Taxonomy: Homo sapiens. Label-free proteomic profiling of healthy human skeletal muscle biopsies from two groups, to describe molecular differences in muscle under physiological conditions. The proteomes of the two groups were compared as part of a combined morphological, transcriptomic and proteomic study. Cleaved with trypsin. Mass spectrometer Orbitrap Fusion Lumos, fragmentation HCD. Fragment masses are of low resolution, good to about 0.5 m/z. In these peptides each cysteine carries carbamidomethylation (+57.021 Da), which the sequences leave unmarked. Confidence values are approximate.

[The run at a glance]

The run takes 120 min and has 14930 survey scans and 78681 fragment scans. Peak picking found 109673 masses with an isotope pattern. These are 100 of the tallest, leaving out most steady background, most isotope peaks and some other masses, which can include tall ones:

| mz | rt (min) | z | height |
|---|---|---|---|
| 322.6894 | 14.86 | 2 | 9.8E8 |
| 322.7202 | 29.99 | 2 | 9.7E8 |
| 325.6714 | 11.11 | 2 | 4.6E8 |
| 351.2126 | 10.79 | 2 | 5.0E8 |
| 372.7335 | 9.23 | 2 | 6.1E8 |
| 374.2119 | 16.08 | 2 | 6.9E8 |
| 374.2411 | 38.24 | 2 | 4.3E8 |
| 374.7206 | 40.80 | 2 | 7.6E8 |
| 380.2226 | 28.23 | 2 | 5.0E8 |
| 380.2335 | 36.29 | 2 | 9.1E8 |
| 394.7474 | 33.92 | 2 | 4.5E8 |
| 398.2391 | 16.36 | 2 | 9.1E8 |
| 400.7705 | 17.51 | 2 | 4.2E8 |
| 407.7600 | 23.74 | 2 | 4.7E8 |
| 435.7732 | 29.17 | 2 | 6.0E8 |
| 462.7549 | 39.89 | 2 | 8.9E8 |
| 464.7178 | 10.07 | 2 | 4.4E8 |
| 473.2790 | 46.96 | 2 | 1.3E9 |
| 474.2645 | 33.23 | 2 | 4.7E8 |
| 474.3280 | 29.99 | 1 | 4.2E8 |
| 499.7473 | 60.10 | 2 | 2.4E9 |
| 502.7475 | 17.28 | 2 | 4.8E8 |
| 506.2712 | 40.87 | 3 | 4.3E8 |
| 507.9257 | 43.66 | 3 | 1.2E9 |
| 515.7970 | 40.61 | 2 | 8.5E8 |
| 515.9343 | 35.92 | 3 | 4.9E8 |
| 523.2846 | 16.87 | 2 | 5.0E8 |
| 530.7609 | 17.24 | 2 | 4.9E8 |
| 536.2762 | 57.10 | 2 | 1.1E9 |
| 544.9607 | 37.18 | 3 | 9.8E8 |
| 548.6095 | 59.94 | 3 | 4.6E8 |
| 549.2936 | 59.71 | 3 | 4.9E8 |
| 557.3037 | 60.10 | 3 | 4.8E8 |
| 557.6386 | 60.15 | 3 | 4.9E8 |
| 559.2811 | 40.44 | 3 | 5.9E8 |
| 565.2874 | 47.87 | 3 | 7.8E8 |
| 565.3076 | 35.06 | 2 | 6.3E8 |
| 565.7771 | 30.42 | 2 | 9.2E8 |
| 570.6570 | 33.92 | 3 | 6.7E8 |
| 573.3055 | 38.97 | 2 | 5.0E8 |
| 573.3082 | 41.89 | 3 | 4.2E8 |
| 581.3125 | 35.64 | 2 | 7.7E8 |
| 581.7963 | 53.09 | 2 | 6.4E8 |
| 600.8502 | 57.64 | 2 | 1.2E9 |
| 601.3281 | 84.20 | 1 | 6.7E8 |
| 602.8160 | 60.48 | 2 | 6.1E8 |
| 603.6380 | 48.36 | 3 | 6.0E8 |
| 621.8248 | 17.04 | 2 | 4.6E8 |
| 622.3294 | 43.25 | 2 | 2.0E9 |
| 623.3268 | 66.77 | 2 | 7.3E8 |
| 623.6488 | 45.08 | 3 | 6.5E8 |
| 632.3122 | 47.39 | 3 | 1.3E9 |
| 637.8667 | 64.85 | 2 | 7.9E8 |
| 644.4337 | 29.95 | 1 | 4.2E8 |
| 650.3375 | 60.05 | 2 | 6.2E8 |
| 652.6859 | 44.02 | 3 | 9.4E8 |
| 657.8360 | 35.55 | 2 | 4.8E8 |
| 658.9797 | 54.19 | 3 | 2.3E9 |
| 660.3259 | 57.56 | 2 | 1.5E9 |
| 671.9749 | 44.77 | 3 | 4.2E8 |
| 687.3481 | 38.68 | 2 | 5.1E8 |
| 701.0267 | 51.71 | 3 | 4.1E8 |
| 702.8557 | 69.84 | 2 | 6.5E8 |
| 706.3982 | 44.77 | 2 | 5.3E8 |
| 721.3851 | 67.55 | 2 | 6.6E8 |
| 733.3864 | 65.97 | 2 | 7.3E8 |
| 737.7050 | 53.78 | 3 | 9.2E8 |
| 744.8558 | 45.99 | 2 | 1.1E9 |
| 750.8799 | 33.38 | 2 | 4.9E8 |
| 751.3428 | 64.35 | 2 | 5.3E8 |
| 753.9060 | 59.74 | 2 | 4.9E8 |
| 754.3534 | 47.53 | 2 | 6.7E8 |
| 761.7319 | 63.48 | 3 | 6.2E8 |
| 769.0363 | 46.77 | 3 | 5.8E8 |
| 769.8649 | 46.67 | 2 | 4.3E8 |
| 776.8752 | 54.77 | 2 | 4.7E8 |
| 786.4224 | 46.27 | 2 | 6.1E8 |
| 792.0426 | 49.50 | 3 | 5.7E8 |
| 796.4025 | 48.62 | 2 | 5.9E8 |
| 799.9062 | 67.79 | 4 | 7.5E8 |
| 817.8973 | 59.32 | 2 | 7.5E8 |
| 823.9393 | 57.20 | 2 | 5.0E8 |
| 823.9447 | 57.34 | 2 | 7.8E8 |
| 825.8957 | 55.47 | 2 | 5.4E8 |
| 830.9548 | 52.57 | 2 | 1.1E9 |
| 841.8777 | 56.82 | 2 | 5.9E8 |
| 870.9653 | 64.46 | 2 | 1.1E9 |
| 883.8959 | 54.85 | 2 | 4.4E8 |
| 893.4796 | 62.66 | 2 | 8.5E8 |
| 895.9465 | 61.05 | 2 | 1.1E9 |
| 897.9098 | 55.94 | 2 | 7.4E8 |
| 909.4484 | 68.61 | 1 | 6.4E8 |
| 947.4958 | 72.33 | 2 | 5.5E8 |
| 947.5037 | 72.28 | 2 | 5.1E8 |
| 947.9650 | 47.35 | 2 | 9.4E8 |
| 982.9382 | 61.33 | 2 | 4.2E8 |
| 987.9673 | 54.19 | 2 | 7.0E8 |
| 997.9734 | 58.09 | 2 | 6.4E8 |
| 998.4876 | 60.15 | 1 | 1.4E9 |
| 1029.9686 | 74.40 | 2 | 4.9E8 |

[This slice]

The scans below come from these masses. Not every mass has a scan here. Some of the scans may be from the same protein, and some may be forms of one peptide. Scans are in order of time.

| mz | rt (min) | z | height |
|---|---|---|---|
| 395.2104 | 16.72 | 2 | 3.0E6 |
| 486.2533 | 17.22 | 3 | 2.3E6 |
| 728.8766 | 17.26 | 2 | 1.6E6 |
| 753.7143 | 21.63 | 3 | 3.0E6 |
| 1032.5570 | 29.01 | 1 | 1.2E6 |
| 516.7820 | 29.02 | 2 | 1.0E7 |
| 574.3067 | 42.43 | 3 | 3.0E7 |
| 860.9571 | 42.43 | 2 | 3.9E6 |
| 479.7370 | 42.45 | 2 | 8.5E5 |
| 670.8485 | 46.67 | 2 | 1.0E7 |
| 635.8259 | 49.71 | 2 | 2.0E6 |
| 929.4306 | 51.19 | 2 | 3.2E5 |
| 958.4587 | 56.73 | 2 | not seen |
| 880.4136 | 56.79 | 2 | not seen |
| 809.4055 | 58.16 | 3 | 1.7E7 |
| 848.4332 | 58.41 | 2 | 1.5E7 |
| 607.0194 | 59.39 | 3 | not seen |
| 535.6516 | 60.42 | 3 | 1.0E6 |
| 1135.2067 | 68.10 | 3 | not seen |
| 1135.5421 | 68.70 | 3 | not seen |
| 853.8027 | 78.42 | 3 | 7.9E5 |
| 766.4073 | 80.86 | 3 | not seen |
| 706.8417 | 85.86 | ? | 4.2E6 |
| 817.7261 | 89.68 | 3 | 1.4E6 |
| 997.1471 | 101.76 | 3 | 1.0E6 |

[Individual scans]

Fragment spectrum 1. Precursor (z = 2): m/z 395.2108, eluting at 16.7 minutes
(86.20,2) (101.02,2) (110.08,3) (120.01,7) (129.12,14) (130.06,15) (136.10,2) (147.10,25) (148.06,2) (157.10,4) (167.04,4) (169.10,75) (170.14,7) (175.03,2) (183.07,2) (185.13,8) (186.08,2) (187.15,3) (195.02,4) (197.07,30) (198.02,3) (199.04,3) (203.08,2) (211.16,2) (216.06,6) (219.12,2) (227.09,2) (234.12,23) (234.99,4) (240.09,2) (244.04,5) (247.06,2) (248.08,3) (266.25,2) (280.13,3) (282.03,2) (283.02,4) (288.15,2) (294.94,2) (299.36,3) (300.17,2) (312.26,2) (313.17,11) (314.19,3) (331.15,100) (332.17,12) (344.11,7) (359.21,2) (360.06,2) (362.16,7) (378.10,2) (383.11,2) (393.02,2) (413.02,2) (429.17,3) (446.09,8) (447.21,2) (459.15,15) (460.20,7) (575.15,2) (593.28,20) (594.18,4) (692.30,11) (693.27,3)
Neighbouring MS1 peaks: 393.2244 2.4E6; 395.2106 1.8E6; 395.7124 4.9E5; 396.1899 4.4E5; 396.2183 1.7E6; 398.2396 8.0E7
What each peak is:
ion	m/z
Imm-F	120.01
y1-H2O	129.12
y1-NH3	130.06
y1	147.10
a2	169.10
b2	197.07
y2-H2O	216.06
y2	234.12
y3-H2O	313.17
y3	331.15
b3	344.11
y4-NH3	429.17
y4	446.09
y4 isotope	447.21
b4	459.15
y5-H2O	575.15
y5	593.28
y5 isotope	594.18
y6	692.30
y6 isotope	693.27
What it could be:
#1 PVFDPSK [strong]
#2 SRSQSPK [very weak]

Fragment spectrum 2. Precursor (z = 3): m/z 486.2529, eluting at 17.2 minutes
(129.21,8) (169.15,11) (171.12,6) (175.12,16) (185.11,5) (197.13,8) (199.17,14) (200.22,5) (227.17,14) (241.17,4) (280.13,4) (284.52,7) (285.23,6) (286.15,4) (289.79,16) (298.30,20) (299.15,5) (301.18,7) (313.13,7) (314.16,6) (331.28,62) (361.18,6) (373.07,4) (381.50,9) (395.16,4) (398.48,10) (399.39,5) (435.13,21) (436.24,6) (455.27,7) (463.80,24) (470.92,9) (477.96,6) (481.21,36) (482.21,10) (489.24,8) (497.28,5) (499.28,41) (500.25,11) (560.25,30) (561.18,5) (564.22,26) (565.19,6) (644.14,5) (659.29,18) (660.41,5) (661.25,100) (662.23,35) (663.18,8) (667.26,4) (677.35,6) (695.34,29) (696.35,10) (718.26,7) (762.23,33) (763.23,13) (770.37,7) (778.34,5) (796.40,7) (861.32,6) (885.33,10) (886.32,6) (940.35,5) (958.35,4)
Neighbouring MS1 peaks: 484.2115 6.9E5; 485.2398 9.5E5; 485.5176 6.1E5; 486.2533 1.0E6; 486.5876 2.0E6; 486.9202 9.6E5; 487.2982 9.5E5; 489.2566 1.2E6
What each peak is:
ion	m/z
y1	175.12
b6-H2O++	289.79
b3	301.18
y5++	331.28
y6++	381.50
y3	435.13
y3 isotope	436.24
y8-H2O++	470.92
b5-H2O	481.21
b5	499.28
b5 isotope	500.25
y4	564.22
y4 isotope	565.19
y5	661.25
y5 isotope	662.23
b7-H2O	677.35
b7	695.34
b7 isotope	696.35
y6	762.23
y6 isotope	763.23
b8	796.40
y7	861.32
y8	958.35
What it could be:
#1 KATPTPVTPEMER [very strong]
Source protein: Nebulin (NEB, P20929)

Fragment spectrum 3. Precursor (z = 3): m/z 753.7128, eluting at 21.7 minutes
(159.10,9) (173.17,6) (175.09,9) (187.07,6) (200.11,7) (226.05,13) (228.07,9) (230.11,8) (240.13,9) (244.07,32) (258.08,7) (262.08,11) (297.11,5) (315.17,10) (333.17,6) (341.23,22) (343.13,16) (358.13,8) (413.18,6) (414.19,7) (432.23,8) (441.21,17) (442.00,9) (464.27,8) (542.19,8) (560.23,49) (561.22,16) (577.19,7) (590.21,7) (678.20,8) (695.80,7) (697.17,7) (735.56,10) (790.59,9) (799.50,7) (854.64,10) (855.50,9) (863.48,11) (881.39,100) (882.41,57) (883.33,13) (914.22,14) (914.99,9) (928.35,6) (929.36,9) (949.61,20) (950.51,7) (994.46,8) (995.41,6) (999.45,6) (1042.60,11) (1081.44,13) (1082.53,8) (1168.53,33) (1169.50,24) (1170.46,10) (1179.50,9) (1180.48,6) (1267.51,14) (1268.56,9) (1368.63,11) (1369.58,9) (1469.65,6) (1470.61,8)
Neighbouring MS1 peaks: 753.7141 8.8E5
What each peak is:
ion	m/z
b2	175.09
y2-NH3	187.07
b3-H2O	244.07
y3-NH3	258.08
b3	262.08
a4	333.17
b4-H2O	343.13
y4-H2O	358.13
b5-H2O	414.19
b5	432.23
y9++	441.21
y6-H2O	542.19
y6	560.23
y6 isotope	561.22
y7	697.17
y15++	735.56
y16-H2O++	790.59
y16++	799.50
y17++	863.48
y9	881.39
y9 isotope	882.41
y18++	914.22
y19++	949.61
y10	994.46
y10 isotope	995.41
y20++	999.45
y21++	1042.60
y11	1081.44
y11 isotope	1082.53
y12	1168.53
y12 isotope	1169.50
y13	1267.51
y13 isotope	1268.56
y14	1368.63
y14 isotope	1369.58
y15	1469.65
What it could be:
#1 SSSVATQQTTVSSIPSHPSTAGK picked at isotope +1 [strong]
Source protein: Nebulin (NEB, P20929)

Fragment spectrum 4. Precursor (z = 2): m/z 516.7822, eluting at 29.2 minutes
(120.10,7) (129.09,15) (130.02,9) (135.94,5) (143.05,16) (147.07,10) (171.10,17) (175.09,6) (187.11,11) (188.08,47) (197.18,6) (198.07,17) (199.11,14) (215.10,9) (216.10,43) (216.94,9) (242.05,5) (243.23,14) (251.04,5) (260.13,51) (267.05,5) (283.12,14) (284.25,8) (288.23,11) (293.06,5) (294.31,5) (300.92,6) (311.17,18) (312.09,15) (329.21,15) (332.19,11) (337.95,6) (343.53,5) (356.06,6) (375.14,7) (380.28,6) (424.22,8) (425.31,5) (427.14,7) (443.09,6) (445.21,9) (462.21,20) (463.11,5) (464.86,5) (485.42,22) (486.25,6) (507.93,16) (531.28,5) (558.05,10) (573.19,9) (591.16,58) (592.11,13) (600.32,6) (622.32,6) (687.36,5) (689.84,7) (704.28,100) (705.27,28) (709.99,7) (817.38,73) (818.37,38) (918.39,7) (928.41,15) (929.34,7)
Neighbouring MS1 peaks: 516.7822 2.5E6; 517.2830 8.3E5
What each peak is:
ion	m/z
y1-H2O	129.09
y1	147.07
a2	188.08
b2-H2O	198.07
b2	216.10
y2-H2O	242.05
y2	260.13
b3-H2O	311.17
b3	329.21
y3	375.14
b4-H2O	424.22
y4-NH3	445.21
y4	462.21
y4 isotope	463.11
p-H2O++	507.93
y5-H2O	573.19
y5	591.16
y5 isotope	592.11
y6-NH3	687.36
y6	704.28
y6 isotope	705.27
y7	817.38
y7 isotope	818.37
y8	918.39
What it could be:
#1 NTLIESDLK [very strong]
Source protein: Nebulin (NEB, P20929)

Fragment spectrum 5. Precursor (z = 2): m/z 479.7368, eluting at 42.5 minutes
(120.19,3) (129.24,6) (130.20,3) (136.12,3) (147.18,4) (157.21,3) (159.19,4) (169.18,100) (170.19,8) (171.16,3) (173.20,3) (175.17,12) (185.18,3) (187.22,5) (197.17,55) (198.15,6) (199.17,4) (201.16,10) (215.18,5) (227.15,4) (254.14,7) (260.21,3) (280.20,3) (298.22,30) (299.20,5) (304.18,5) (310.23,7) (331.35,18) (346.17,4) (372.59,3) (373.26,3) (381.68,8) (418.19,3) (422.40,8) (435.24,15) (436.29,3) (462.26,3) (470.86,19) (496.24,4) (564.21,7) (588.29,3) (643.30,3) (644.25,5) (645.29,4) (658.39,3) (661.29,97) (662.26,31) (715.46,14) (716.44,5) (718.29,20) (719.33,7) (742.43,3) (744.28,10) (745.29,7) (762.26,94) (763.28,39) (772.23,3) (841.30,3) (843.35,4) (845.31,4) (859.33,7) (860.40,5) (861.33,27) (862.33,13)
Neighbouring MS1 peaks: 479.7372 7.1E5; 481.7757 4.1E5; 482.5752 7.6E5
Relative to scan 2, this peptide measures about 498.28 Da lighter. Recurring here: that scan's y1, y3, y4, y5, y5++, y6 and y7. Shifted by that mass: that scan's b7 to 197.17 (b2 here), b8 to 298.22 (b3 here).
What each peak is:
ion	m/z
y1-H2O	157.21
a2	169.18
y1	175.17
b2	197.17
b3-H2O	280.20
b3	298.22
y2	304.18
y5++	331.35
y3-NH3	418.19
y3	435.24
y3 isotope	436.29
p-H2O++	470.86
y4	564.21
y5-H2O	643.30
y5-NH3	644.25
y5	661.29
y5 isotope	662.26
y6-H2O	744.28
y6	762.26
y6 isotope	763.28
y7-H2O	843.35
y7	861.33
y7 isotope	862.33
What it could be:
#1 PVTPEMER [very strong]
Source protein: Nebulin (NEB, P20929)

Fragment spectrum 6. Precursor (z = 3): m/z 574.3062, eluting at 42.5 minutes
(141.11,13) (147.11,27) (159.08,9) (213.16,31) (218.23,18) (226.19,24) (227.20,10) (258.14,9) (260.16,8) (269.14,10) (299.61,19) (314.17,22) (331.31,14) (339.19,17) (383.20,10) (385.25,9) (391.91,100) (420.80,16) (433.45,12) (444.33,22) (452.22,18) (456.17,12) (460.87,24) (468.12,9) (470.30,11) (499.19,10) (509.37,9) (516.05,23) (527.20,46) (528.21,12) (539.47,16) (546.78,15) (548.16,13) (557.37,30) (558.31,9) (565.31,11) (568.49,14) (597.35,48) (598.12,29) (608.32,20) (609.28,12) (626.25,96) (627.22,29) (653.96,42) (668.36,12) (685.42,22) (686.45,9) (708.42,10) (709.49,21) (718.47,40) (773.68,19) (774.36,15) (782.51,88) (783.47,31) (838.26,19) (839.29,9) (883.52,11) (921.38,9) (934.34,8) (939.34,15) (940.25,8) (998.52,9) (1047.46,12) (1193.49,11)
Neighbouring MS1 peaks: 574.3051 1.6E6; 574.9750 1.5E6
What each peak is:
ion	m/z
b2-H2O	141.11
y1	147.11
b2	159.08
y2	218.23
y3	331.31
y7++	391.91
y8-H2O++	433.45
y4	444.33
b4	456.17
b9++	470.30
a5	499.19
b5	527.20
b5 isotope	528.21
y10-H2O++ or y5-H2O	539.47
y5	557.37
y5 isotope	558.31
p-H2O+++	568.49
b6-H2O	608.32
b6	626.25
b6 isotope	627.22
y6	685.42
y6 isotope	686.45
y7	782.51
y7 isotope	783.47
b8	838.26
b8 isotope	839.29
y8	883.52
b9-H2O	921.38
b9	939.34
b9 isotope	940.25
y9	998.52
What it could be:
#1 GTCHAVPDTPQILLAK [very strong]
Source protein: Nebulin (NEB, P20929)

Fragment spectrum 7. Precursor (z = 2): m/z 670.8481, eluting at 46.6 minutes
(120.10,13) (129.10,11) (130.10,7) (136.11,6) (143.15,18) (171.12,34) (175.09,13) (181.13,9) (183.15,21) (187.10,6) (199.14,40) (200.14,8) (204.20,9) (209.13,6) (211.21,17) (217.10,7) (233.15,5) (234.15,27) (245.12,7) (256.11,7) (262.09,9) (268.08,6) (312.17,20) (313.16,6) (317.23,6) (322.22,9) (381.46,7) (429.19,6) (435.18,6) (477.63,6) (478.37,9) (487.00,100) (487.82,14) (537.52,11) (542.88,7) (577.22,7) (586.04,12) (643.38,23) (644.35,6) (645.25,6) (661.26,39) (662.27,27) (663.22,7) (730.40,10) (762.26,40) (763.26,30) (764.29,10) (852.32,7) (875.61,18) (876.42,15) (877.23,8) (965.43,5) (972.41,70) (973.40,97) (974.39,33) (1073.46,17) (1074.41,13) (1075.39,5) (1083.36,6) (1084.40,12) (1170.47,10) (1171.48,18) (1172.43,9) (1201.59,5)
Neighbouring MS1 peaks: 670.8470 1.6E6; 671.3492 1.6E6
What each peak is:
ion	m/z
a2	143.15
b2	171.12
y1	175.09
b3	268.08
y7-H2O++	429.19
y3	435.18
y8++	487.00
y9++	537.52
y10++	586.04
y5	661.26
y6	762.26
y8	972.41
y9	1073.46
y9 isotope	1074.41
y10	1170.47
What it could be:
#1 GIPTPITPEMER [very strong]
Source protein: Nebulin (NEB, P20929)

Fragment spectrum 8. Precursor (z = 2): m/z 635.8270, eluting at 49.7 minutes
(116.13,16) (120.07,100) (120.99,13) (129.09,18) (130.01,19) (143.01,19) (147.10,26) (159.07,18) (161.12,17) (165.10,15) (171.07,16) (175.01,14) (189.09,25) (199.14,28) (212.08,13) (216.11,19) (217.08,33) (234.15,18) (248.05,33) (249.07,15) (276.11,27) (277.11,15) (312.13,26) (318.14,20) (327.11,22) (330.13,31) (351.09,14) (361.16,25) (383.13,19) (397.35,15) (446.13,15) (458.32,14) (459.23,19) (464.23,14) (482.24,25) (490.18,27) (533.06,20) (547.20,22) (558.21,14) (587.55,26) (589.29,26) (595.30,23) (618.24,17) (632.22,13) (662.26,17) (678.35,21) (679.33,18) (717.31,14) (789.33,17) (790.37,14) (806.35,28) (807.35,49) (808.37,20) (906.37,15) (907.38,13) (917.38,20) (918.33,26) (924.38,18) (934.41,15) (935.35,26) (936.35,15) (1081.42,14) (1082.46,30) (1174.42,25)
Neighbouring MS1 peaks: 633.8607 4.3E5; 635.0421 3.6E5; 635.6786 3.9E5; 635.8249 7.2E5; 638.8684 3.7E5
What each peak is:
ion	m/z
y1	120.07
a2	189.09
b2-H2O	199.14
y2-H2O	216.11
b2	217.08
y2	234.15
b3-H2O	312.13
b3	330.13
y4	446.13
b7-H2O	807.35
b8-H2O	906.37
b8	924.38
What it could be:
#1 ESLIMNHVLNT [very strong]
Source protein: Nebulin (NEB, P20929)

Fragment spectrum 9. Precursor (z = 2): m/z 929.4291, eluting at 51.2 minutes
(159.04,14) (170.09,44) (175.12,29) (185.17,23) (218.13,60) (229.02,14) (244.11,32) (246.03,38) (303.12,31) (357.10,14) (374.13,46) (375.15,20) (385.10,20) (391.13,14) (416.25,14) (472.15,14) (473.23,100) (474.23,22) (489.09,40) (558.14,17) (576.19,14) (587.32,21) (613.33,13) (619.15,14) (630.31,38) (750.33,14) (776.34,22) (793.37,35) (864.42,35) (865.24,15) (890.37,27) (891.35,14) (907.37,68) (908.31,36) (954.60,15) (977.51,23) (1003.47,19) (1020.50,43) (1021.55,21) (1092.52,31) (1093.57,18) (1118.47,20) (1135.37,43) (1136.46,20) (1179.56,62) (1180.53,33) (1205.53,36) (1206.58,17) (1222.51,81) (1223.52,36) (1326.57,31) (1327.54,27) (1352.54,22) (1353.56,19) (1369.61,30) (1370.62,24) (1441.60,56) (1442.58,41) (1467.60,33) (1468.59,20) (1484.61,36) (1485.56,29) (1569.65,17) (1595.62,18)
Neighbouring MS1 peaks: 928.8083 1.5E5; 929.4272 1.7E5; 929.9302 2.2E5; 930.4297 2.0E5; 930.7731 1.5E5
What each peak is:
ion	m/z
y1	175.12
a2	218.13
b2-NH3	229.02
b2	246.03
y2	303.12
b3-NH3	357.10
b3	374.13
y3	416.25
b4-NH3	472.15
y4	473.23
y4 isotope	474.23
b4	489.09
y5-NH3	613.33
b5-NH3	619.15
y5	630.31
y6-NH3	776.34
y6	793.37
y7-NH3	890.37
y7-NH3 isotope	891.35
y7	907.37
y7 isotope	908.31
y8-NH3	1003.47
y8	1020.50
y8 isotope	1021.55
y9-NH3	1118.47
y9	1135.37
y9 isotope	1136.46
y10	1222.51
y10 isotope	1223.52
y11-NH3	1352.54
y11-NH3 isotope	1353.56
y11	1369.61
y11 isotope	1370.62
y12	1484.61
y12 isotope	1485.56
y13-NH3	1595.62
What it could be:
#1 NMQDFSDINYR(cit)GIQR [strong]
Source protein: Nebulin (NEB, P20929)

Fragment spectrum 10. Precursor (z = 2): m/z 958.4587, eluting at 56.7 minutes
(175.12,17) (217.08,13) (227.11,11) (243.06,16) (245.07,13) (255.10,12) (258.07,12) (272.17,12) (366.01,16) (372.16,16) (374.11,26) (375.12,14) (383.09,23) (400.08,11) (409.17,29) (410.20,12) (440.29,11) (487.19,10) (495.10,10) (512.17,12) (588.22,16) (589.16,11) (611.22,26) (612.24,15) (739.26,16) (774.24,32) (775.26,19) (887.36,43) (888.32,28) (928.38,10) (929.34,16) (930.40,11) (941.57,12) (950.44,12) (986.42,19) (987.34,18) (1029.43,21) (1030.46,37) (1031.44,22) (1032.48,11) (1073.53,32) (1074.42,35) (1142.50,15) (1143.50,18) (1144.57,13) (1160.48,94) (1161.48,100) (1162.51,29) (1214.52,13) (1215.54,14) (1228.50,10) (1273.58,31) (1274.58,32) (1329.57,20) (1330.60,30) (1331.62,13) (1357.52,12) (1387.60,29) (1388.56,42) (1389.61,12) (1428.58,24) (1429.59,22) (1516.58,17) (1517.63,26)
What each peak is:
ion	m/z
y1	175.12
b2-NH3	255.10
b2	272.17
a3	372.16
b3-NH3	383.09
b3	400.08
y3	409.17
b4-NH3	512.17
y5	611.22
b6-NH3	739.26
y6	774.24
y6 isotope	775.26
y7	887.36
y7 isotope	888.32
y8	986.42
b9	1029.43
y9	1073.53
b10	1142.50
y10-NH3	1143.50
y10-NH3 isotope	1144.57
y10	1160.48
y11	1273.58
y12	1387.60
y13	1516.58
What it could be:
#1 R(cit)NQENISSVLYSDSFR [very strong]
Source protein: Nebulin (NEB, P20929)

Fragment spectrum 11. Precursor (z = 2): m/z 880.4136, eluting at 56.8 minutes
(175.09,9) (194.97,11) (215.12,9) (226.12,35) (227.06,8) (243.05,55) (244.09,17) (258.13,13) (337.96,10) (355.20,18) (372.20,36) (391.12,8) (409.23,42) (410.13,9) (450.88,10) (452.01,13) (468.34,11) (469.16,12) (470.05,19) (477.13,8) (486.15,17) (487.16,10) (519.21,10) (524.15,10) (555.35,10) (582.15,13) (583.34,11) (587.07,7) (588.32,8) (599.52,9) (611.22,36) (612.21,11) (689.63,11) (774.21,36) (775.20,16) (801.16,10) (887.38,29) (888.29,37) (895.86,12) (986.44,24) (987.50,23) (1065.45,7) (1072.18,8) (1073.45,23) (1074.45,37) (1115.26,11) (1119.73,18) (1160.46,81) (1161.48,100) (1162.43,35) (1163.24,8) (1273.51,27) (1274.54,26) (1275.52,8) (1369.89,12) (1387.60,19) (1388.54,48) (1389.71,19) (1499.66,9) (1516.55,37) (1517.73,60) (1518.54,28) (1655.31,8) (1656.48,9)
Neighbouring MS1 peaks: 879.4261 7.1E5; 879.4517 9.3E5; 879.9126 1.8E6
Relative to scan 10, this peptide measures about 156.09 Da lighter. The peaks in common include scan 10's y1, y3, y5, y7, y9, y10 and y11.
What each peak is:
ion	m/z
y1	175.09
a2	215.12
b2-NH3	226.12
b2	243.05
b3-NH3	355.20
b3	372.20
y3-H2O	391.12
y3	409.23
y3 isotope	410.13
b4-H2O	469.16
b4-NH3	470.05
y4	524.15
b5-H2O	582.15
y5	611.22
y5 isotope	612.21
y6 or b7	774.21
y7	887.38
y8 or b9	986.44
y9	1073.45
y10	1160.46
y11	1273.51
y11 isotope	1274.54
y12	1388.54
y12 isotope	1389.71
y13-H2O	1499.66
y13	1517.73
y13 isotope	1518.54
What it could be:
#1 NQEN(deam)ISSVLYSDSFR [moderate]
#2 NQENISSVLYSDSFR picked at isotope +1 [very weak]
Source protein: Nebulin (NEB, P20929), if the peptide is right

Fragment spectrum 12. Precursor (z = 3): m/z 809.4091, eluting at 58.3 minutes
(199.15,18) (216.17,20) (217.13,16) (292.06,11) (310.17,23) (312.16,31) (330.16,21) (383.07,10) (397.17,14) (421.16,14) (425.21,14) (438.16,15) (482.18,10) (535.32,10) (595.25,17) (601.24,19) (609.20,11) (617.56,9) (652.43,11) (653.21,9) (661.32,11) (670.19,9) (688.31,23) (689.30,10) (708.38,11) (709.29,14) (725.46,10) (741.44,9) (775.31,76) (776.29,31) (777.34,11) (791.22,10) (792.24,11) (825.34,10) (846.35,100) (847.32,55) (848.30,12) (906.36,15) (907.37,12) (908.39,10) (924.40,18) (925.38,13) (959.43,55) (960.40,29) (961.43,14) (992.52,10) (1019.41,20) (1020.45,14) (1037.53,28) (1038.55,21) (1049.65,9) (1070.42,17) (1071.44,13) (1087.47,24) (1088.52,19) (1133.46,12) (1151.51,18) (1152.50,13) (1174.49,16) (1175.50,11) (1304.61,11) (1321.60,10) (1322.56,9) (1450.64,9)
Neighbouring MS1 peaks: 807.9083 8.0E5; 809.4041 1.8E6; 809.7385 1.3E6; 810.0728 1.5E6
What each peak is:
ion	m/z
y2	310.17
b3-H2O	312.16
b3	330.16
y3-NH3	421.16
b4-H2O	425.21
y3	438.16
y4	601.24
b12-H2O++	661.32
y5 or b6	688.31
b13-H2O++	725.46
y6	775.31
y6 isotope	776.29
b7	825.34
y7	846.35
y7 isotope	847.32
b8-H2O	906.36
b8	924.40
b8 isotope	925.38
y8	959.43
y8 isotope	960.40
y17++	992.52
b9-H2O	1019.41
b9	1037.53
b9 isotope	1038.55
y9-NH3	1070.42
y9-NH3 isotope	1071.44
y9	1087.47
y9 isotope	1088.52
b10	1151.51
b10 isotope	1152.50
y10	1174.49
y10 isotope	1175.50
b12-H2O	1321.60
b12-H2O isotope	1322.56
What it could be:
#1 ESLIMNHVLNTSQLASSYQYK [very strong]
Source protein: Nebulin (NEB, P20929)

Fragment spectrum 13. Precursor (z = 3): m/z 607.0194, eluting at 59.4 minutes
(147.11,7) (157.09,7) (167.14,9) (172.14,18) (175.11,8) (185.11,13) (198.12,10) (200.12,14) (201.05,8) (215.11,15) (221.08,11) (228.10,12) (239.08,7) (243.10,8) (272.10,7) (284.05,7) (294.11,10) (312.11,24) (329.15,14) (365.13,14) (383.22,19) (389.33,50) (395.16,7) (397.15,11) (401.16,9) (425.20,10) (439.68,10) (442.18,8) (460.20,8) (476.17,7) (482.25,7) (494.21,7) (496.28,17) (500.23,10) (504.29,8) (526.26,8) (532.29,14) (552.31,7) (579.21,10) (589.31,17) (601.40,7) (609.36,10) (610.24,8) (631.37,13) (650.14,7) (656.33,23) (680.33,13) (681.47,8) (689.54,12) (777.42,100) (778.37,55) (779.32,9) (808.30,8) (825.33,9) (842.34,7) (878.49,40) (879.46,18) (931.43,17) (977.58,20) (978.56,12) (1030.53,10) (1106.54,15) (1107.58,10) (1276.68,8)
What each peak is:
ion	m/z
y1	147.11
b2-NH3	198.12
b2	215.11
y2-H2O	228.10
b5++	272.10
b3-NH3	312.11
b3	329.15
y3-H2O	365.13
y3	383.22
y7++	389.33
b4-NH3	425.20
y8++	439.68
b4	442.18
y13+++	460.20
y4	496.28
b5-NH3	526.26
y5	609.36
y6	680.33
y13++	689.54
y7	777.42
y7 isotope	778.37
b8-NH3	825.33
b8	842.34
y8	878.49
y8 isotope	879.46
y9	977.58
y9 isotope	978.56
y10	1106.54
y10 isotope	1107.58
y12	1276.68
What it could be:
#1 GR(cit)NLTGLEVTPALLHVK [strong]
Source protein: Nebulin (NEB, P20929)

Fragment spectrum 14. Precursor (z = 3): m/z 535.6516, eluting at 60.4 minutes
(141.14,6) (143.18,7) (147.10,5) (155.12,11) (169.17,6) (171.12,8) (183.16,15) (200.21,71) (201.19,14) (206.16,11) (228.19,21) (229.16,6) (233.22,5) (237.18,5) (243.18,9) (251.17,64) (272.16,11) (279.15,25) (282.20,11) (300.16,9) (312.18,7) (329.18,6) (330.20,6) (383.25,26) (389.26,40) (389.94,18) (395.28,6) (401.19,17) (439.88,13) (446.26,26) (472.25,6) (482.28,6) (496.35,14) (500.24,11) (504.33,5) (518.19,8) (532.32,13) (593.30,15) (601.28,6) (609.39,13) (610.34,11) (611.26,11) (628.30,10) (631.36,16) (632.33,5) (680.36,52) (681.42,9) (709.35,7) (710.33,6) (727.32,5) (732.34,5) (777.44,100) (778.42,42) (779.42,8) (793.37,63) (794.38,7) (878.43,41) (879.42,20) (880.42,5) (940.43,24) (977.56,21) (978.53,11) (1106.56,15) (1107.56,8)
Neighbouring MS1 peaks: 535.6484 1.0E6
Against scan 13, the neutral mass is about 214.10 Da lighter. The peaks in common include that scan's y5, y6, y7, y7++, y8, y8++, y9 and y10. Moved by the same mass: scan 13's b8 to 628.30 (b6 here).
What each peak is:
ion	m/z
y1	147.10
a2	200.21
b2 or y2-H2O	228.19
b3-NH3	312.18
b3	329.18
y3	383.25
y7++	389.26
y8++	439.88
b5-NH3	482.28
y4	496.35
y11-H2O++	601.28
y5	609.39
b6	628.30
y6	680.36
y6 isotope	681.42
b7-H2O	709.35
b7	727.32
y7	777.44
y7 isotope	778.42
y8	878.43
y8 isotope	879.42
y9	977.56
y10	1106.56
y10 isotope	1107.56
What it could be:
#1 NLTGLEVTPALLHVK [very strong]
Source protein: Nebulin (NEB, P20929)

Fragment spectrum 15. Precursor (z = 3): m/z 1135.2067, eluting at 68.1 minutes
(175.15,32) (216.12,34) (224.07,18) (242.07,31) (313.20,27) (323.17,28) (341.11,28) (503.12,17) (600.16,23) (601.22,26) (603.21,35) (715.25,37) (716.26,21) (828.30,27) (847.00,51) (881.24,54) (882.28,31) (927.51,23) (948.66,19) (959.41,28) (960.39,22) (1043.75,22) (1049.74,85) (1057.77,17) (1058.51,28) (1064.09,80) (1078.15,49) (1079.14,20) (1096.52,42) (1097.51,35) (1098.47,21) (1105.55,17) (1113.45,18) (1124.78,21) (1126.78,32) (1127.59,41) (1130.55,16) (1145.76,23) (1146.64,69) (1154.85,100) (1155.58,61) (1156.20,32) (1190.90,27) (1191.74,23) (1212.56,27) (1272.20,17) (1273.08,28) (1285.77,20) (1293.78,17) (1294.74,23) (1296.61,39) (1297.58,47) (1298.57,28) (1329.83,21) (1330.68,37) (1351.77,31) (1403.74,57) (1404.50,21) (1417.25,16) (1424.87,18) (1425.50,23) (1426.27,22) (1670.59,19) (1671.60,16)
What each peak is:
ion	m/z
y1	175.15
b2	216.12
b3	313.20
y5	601.22
y6	715.25
y6 isotope	716.26
y7	828.30
y16++	948.66
y8	959.41
y8 isotope	960.39
y9 or b10	1096.52
b21-H2O++ or y20-H2O++	1145.76
y20++ or b21++	1154.85
y21++	1212.56
y22++	1293.78
y11	1296.61
y24++	1424.87
What it could be:
#1 TNPGSVFDYDPAEDN(deam)IQSRSLHMINVQAQR [very weak]
#2 TNPGSVFDYDPAEDNIQ(deam)SRSLHMINVQAQR [very weak]
#3 TNPGSVFDYDPAEDNIQSR(cit)SLHMINVQAQR [very weak]
#4 TNPGSVFDYDPAEDNIQSRSLHMIN(deam)VQAQR [very weak]
Source protein: Nebulin (NEB, P20929), if the peptide is right

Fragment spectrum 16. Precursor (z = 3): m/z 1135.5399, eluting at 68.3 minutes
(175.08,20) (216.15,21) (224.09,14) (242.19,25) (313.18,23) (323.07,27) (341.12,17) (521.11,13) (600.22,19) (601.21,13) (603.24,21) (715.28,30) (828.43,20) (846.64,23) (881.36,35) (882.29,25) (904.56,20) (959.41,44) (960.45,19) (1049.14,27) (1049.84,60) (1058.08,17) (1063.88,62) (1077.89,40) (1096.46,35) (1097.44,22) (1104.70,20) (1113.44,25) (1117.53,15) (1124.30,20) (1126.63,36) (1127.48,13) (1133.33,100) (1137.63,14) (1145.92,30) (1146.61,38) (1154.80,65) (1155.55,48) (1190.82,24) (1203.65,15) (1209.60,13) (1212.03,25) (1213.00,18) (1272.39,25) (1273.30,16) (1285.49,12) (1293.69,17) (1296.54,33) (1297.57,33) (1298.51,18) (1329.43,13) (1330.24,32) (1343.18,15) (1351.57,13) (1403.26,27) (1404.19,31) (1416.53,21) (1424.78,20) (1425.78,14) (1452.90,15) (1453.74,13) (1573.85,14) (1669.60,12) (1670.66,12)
What each peak is:
ion	m/z
y1	175.08
b2	216.15
b3	313.18
y6	715.28
y7	828.43
y8	959.41
y8 isotope	960.45
y28+++	1063.88
y9	1096.46
y9 isotope	1097.44
y20++ or b21++	1154.80
y10	1209.60
y21++	1212.03
y22++	1293.69
y11	1296.54
y11 isotope	1297.57
y23++	1351.57
y24++	1424.78
What it could be:
#1 TNPGSVFDYDPAEDN(deam)IQSRSLHMINVQAQR picked at isotope +1 [moderate]
#2 TNPGSVFDYDPAEDNIQ(deam)SRSLHMINVQAQR picked at isotope +1 [very weak]
Source protein: Nebulin (NEB, P20929)

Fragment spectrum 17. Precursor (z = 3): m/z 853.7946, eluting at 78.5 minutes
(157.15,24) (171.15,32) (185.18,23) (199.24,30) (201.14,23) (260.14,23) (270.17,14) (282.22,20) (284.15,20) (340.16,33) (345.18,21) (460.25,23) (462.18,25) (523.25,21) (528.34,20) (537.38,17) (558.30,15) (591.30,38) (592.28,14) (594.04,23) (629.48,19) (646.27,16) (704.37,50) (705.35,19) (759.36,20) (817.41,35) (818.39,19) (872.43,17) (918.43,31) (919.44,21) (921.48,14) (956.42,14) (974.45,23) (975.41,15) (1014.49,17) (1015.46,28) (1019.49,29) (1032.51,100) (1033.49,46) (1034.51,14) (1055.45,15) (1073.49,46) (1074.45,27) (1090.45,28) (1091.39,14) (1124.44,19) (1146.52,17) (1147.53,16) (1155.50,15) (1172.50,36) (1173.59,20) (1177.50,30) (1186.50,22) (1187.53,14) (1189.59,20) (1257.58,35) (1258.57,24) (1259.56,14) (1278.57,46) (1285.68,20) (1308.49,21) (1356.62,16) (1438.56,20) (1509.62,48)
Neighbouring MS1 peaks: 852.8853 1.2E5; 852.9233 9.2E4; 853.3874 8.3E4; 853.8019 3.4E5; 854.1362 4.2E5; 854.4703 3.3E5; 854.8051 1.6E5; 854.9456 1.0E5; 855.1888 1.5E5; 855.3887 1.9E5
Compared with scan 4, the neutral mass is about 1526.81 Da heavier. Recurring here: that scan's y2, y4, y5, y6, y7 and y8.
What each peak is:
ion	m/z
b2	201.14
y2	260.14
b3-H2O	282.22
y4	462.18
b10++	537.38
y5	591.30
y5 isotope	592.28
b11++	594.04
b12++	629.48
y6	704.37
y6 isotope	705.35
b7	759.36
y7	817.41
y7 isotope	818.39
b16++	872.43
y8	918.43
y8 isotope	919.44
b9-H2O	956.42
b9	974.45
b9 isotope	975.41
y9-H2O	1014.49
y9-NH3	1015.46
y9	1032.51
y9 isotope	1033.49
b10-H2O	1055.45
b10	1073.49
b10 isotope	1074.45
b11	1186.50
b11 isotope	1187.53
y10	1189.59
b12	1257.58
b12 isotope	1258.57
y11-NH3	1285.68
What it could be:
#1 LSVTDDKNTVLALR(cit)NTLIESDLK [strong]
Source protein: Nebulin (NEB, P20929)

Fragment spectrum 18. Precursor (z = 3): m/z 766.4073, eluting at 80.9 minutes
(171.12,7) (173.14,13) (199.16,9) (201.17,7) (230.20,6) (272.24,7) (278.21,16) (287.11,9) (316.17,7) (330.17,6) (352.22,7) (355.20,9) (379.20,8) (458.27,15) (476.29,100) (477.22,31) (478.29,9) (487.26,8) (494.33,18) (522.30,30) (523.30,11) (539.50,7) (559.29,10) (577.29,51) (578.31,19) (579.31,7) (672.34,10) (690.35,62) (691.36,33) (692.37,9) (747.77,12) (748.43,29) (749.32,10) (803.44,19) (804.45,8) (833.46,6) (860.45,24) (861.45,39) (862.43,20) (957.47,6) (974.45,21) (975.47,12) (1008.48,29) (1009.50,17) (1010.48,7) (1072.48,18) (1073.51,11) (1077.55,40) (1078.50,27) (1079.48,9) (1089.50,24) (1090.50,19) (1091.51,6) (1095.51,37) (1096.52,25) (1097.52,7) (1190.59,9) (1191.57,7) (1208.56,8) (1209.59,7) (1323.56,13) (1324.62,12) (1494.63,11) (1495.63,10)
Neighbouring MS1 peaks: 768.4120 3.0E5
What each peak is:
ion	m/z
b2	171.12
b3	272.24
y2	278.21
y3	379.20
y4-H2O	458.27
y4	476.29
y4 isotope	477.22
b5	522.30
b5 isotope	523.30
b10-H2O++	539.50
y5-H2O	559.29
y5	577.29
y5 isotope	578.31
y6-H2O	672.34
y6	690.35
y6 isotope	691.36
b14++ or y20+++	747.77
b7	748.43
b7 isotope	749.32
y7	803.44
a8	833.46
y8	860.45
b8	861.45
b8 isotope	862.43
y9	974.45
y9 isotope	975.47
b9	1008.48
b9 isotope	1009.50
y10-NH3	1072.48
y10-NH3 isotope	1073.51
b10-H2O	1077.55
b10-H2O isotope	1078.50
y10	1089.50
y10 isotope	1090.50
b10	1095.51
b10 isotope	1096.52
b11-H2O	1190.59
b11-H2O isotope	1191.57
b11	1208.56
b11 isotope	1209.59
b12	1323.56
b12 isotope	1324.62
b14	1494.63
b14 isotope	1495.63
What it could be:
#1 GITLHPELFSIDNGLLTPTMK [strong]
Source protein: Long-chain-fatty-acid--CoA ligase 1 (ACSL1, P33121)

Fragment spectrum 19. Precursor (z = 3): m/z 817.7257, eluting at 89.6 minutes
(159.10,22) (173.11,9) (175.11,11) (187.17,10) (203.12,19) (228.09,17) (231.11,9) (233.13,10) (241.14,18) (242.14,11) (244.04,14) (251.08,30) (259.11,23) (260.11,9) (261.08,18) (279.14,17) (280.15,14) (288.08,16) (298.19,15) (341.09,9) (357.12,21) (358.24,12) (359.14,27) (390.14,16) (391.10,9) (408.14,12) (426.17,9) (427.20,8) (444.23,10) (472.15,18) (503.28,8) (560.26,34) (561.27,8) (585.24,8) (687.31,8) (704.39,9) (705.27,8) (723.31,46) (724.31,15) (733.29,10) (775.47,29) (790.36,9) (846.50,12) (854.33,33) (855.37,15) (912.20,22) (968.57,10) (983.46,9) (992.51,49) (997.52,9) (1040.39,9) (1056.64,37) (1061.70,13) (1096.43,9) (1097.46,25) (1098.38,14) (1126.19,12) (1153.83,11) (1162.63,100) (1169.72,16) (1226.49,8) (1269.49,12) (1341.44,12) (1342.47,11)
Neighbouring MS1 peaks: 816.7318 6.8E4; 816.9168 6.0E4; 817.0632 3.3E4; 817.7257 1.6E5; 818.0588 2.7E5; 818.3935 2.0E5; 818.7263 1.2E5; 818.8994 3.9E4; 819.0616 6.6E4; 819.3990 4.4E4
What each peak is:
ion	m/z
Imm-W	159.10
b2	173.11
y1	175.11
b3	288.08
b4-H2O	341.09
b4	359.14
b5	472.15
y4	503.28
y5	560.26
y5 isotope	561.27
b6	585.24
y6	723.31
y6 isotope	724.31
b15-H2O++	790.36
y7	854.33
y7 isotope	855.37
b10	997.52
y8	1040.39
y9	1097.46
y9 isotope	1098.38
y10	1226.49
y11	1341.44
y11 isotope	1342.47
What it could be:
#1 DGDAIINVQAIDEGWMYGTVQR [very strong]
Source protein: Nebulin (NEB, P20929)

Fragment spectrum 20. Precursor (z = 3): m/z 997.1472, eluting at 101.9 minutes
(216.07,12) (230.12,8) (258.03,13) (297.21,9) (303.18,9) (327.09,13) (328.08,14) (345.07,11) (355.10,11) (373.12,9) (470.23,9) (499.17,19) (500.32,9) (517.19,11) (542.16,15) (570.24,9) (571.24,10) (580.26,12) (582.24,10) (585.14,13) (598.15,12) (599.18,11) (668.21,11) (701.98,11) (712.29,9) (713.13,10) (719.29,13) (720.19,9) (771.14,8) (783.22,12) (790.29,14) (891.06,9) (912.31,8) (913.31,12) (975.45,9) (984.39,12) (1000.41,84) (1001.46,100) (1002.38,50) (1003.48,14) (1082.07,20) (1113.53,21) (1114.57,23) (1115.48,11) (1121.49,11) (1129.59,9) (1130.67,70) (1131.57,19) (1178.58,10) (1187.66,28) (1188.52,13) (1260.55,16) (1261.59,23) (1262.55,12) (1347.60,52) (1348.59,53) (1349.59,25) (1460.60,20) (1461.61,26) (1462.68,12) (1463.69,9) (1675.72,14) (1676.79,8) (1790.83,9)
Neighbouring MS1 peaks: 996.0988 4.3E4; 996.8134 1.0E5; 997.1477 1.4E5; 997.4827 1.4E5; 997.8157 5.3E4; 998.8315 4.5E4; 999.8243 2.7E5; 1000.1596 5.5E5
What each peak is: no assignments
What it could be: none found

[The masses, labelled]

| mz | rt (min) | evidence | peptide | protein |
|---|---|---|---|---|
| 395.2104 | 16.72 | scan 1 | PVFDPSK | - |
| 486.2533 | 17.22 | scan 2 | KATPTPVTPEMER | NEB |
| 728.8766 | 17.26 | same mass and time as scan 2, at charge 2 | KATPTPVTPEMER | NEB |
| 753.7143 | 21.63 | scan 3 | SSSVATQQTTVSSIPSHPSTAGK picked at isotope +1 | NEB |
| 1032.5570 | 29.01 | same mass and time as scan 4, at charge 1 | NTLIESDLK | NEB |
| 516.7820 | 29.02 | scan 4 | NTLIESDLK | NEB |
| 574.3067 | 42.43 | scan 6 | GTCHAVPDTPQILLAK | NEB |
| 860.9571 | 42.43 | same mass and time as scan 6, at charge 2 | GTCHAVPDTPQILLAK | NEB |
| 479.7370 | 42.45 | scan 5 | PVTPEMER | NEB |
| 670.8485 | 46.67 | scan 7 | GIPTPITPEMER | NEB |
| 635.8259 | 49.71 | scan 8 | ESLIMNHVLNT | NEB |
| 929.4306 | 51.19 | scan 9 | NMQDFSDINYR(cit)GIQR | NEB |
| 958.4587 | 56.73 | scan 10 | R(cit)NQENISSVLYSDSFR | NEB |
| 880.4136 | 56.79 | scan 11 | NQEN(deam)ISSVLYSDSFR (uncertain) | NEB, if the peptide is right |
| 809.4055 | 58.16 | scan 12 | ESLIMNHVLNTSQLASSYQYK | NEB |
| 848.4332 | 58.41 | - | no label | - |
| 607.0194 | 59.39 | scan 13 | GR(cit)NLTGLEVTPALLHVK | NEB |
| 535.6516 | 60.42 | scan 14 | NLTGLEVTPALLHVK | NEB |
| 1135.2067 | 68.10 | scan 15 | TNPGSVFDYDPAEDN(deam)IQSRSLHMINVQAQR (only a guess) | NEB, if the peptide is right |
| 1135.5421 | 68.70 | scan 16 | TNPGSVFDYDPAEDN(deam)IQSRSLHMINVQAQR picked at isotope +1 (uncertain) | NEB |
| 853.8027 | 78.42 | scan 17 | LSVTDDKNTVLALR(cit)NTLIESDLK | NEB |
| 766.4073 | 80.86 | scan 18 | GITLHPELFSIDNGLLTPTMK | ACSL1 |
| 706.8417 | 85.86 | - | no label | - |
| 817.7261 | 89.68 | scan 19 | DGDAIINVQAIDEGWMYGTVQR | NEB |
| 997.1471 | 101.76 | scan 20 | no label | - |

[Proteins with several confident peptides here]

- Scans 2, 3, 4, 5, 6, 7, 8, 9, 10, 12, 13, 14, 16, 17 and 19: 15 peptides of Nebulin (NEB, P20929). These scans cover residues 7295-7317, 7327-7342, 7549-7569, 7648-7664, 7955-7966, 7990-7997, 8233-8245, 8248-8263, 8320-8334, 8359-8388, 8447-8469 and 8489-8510 of its 8525 residues. Scans 11 and 15 may belong here too.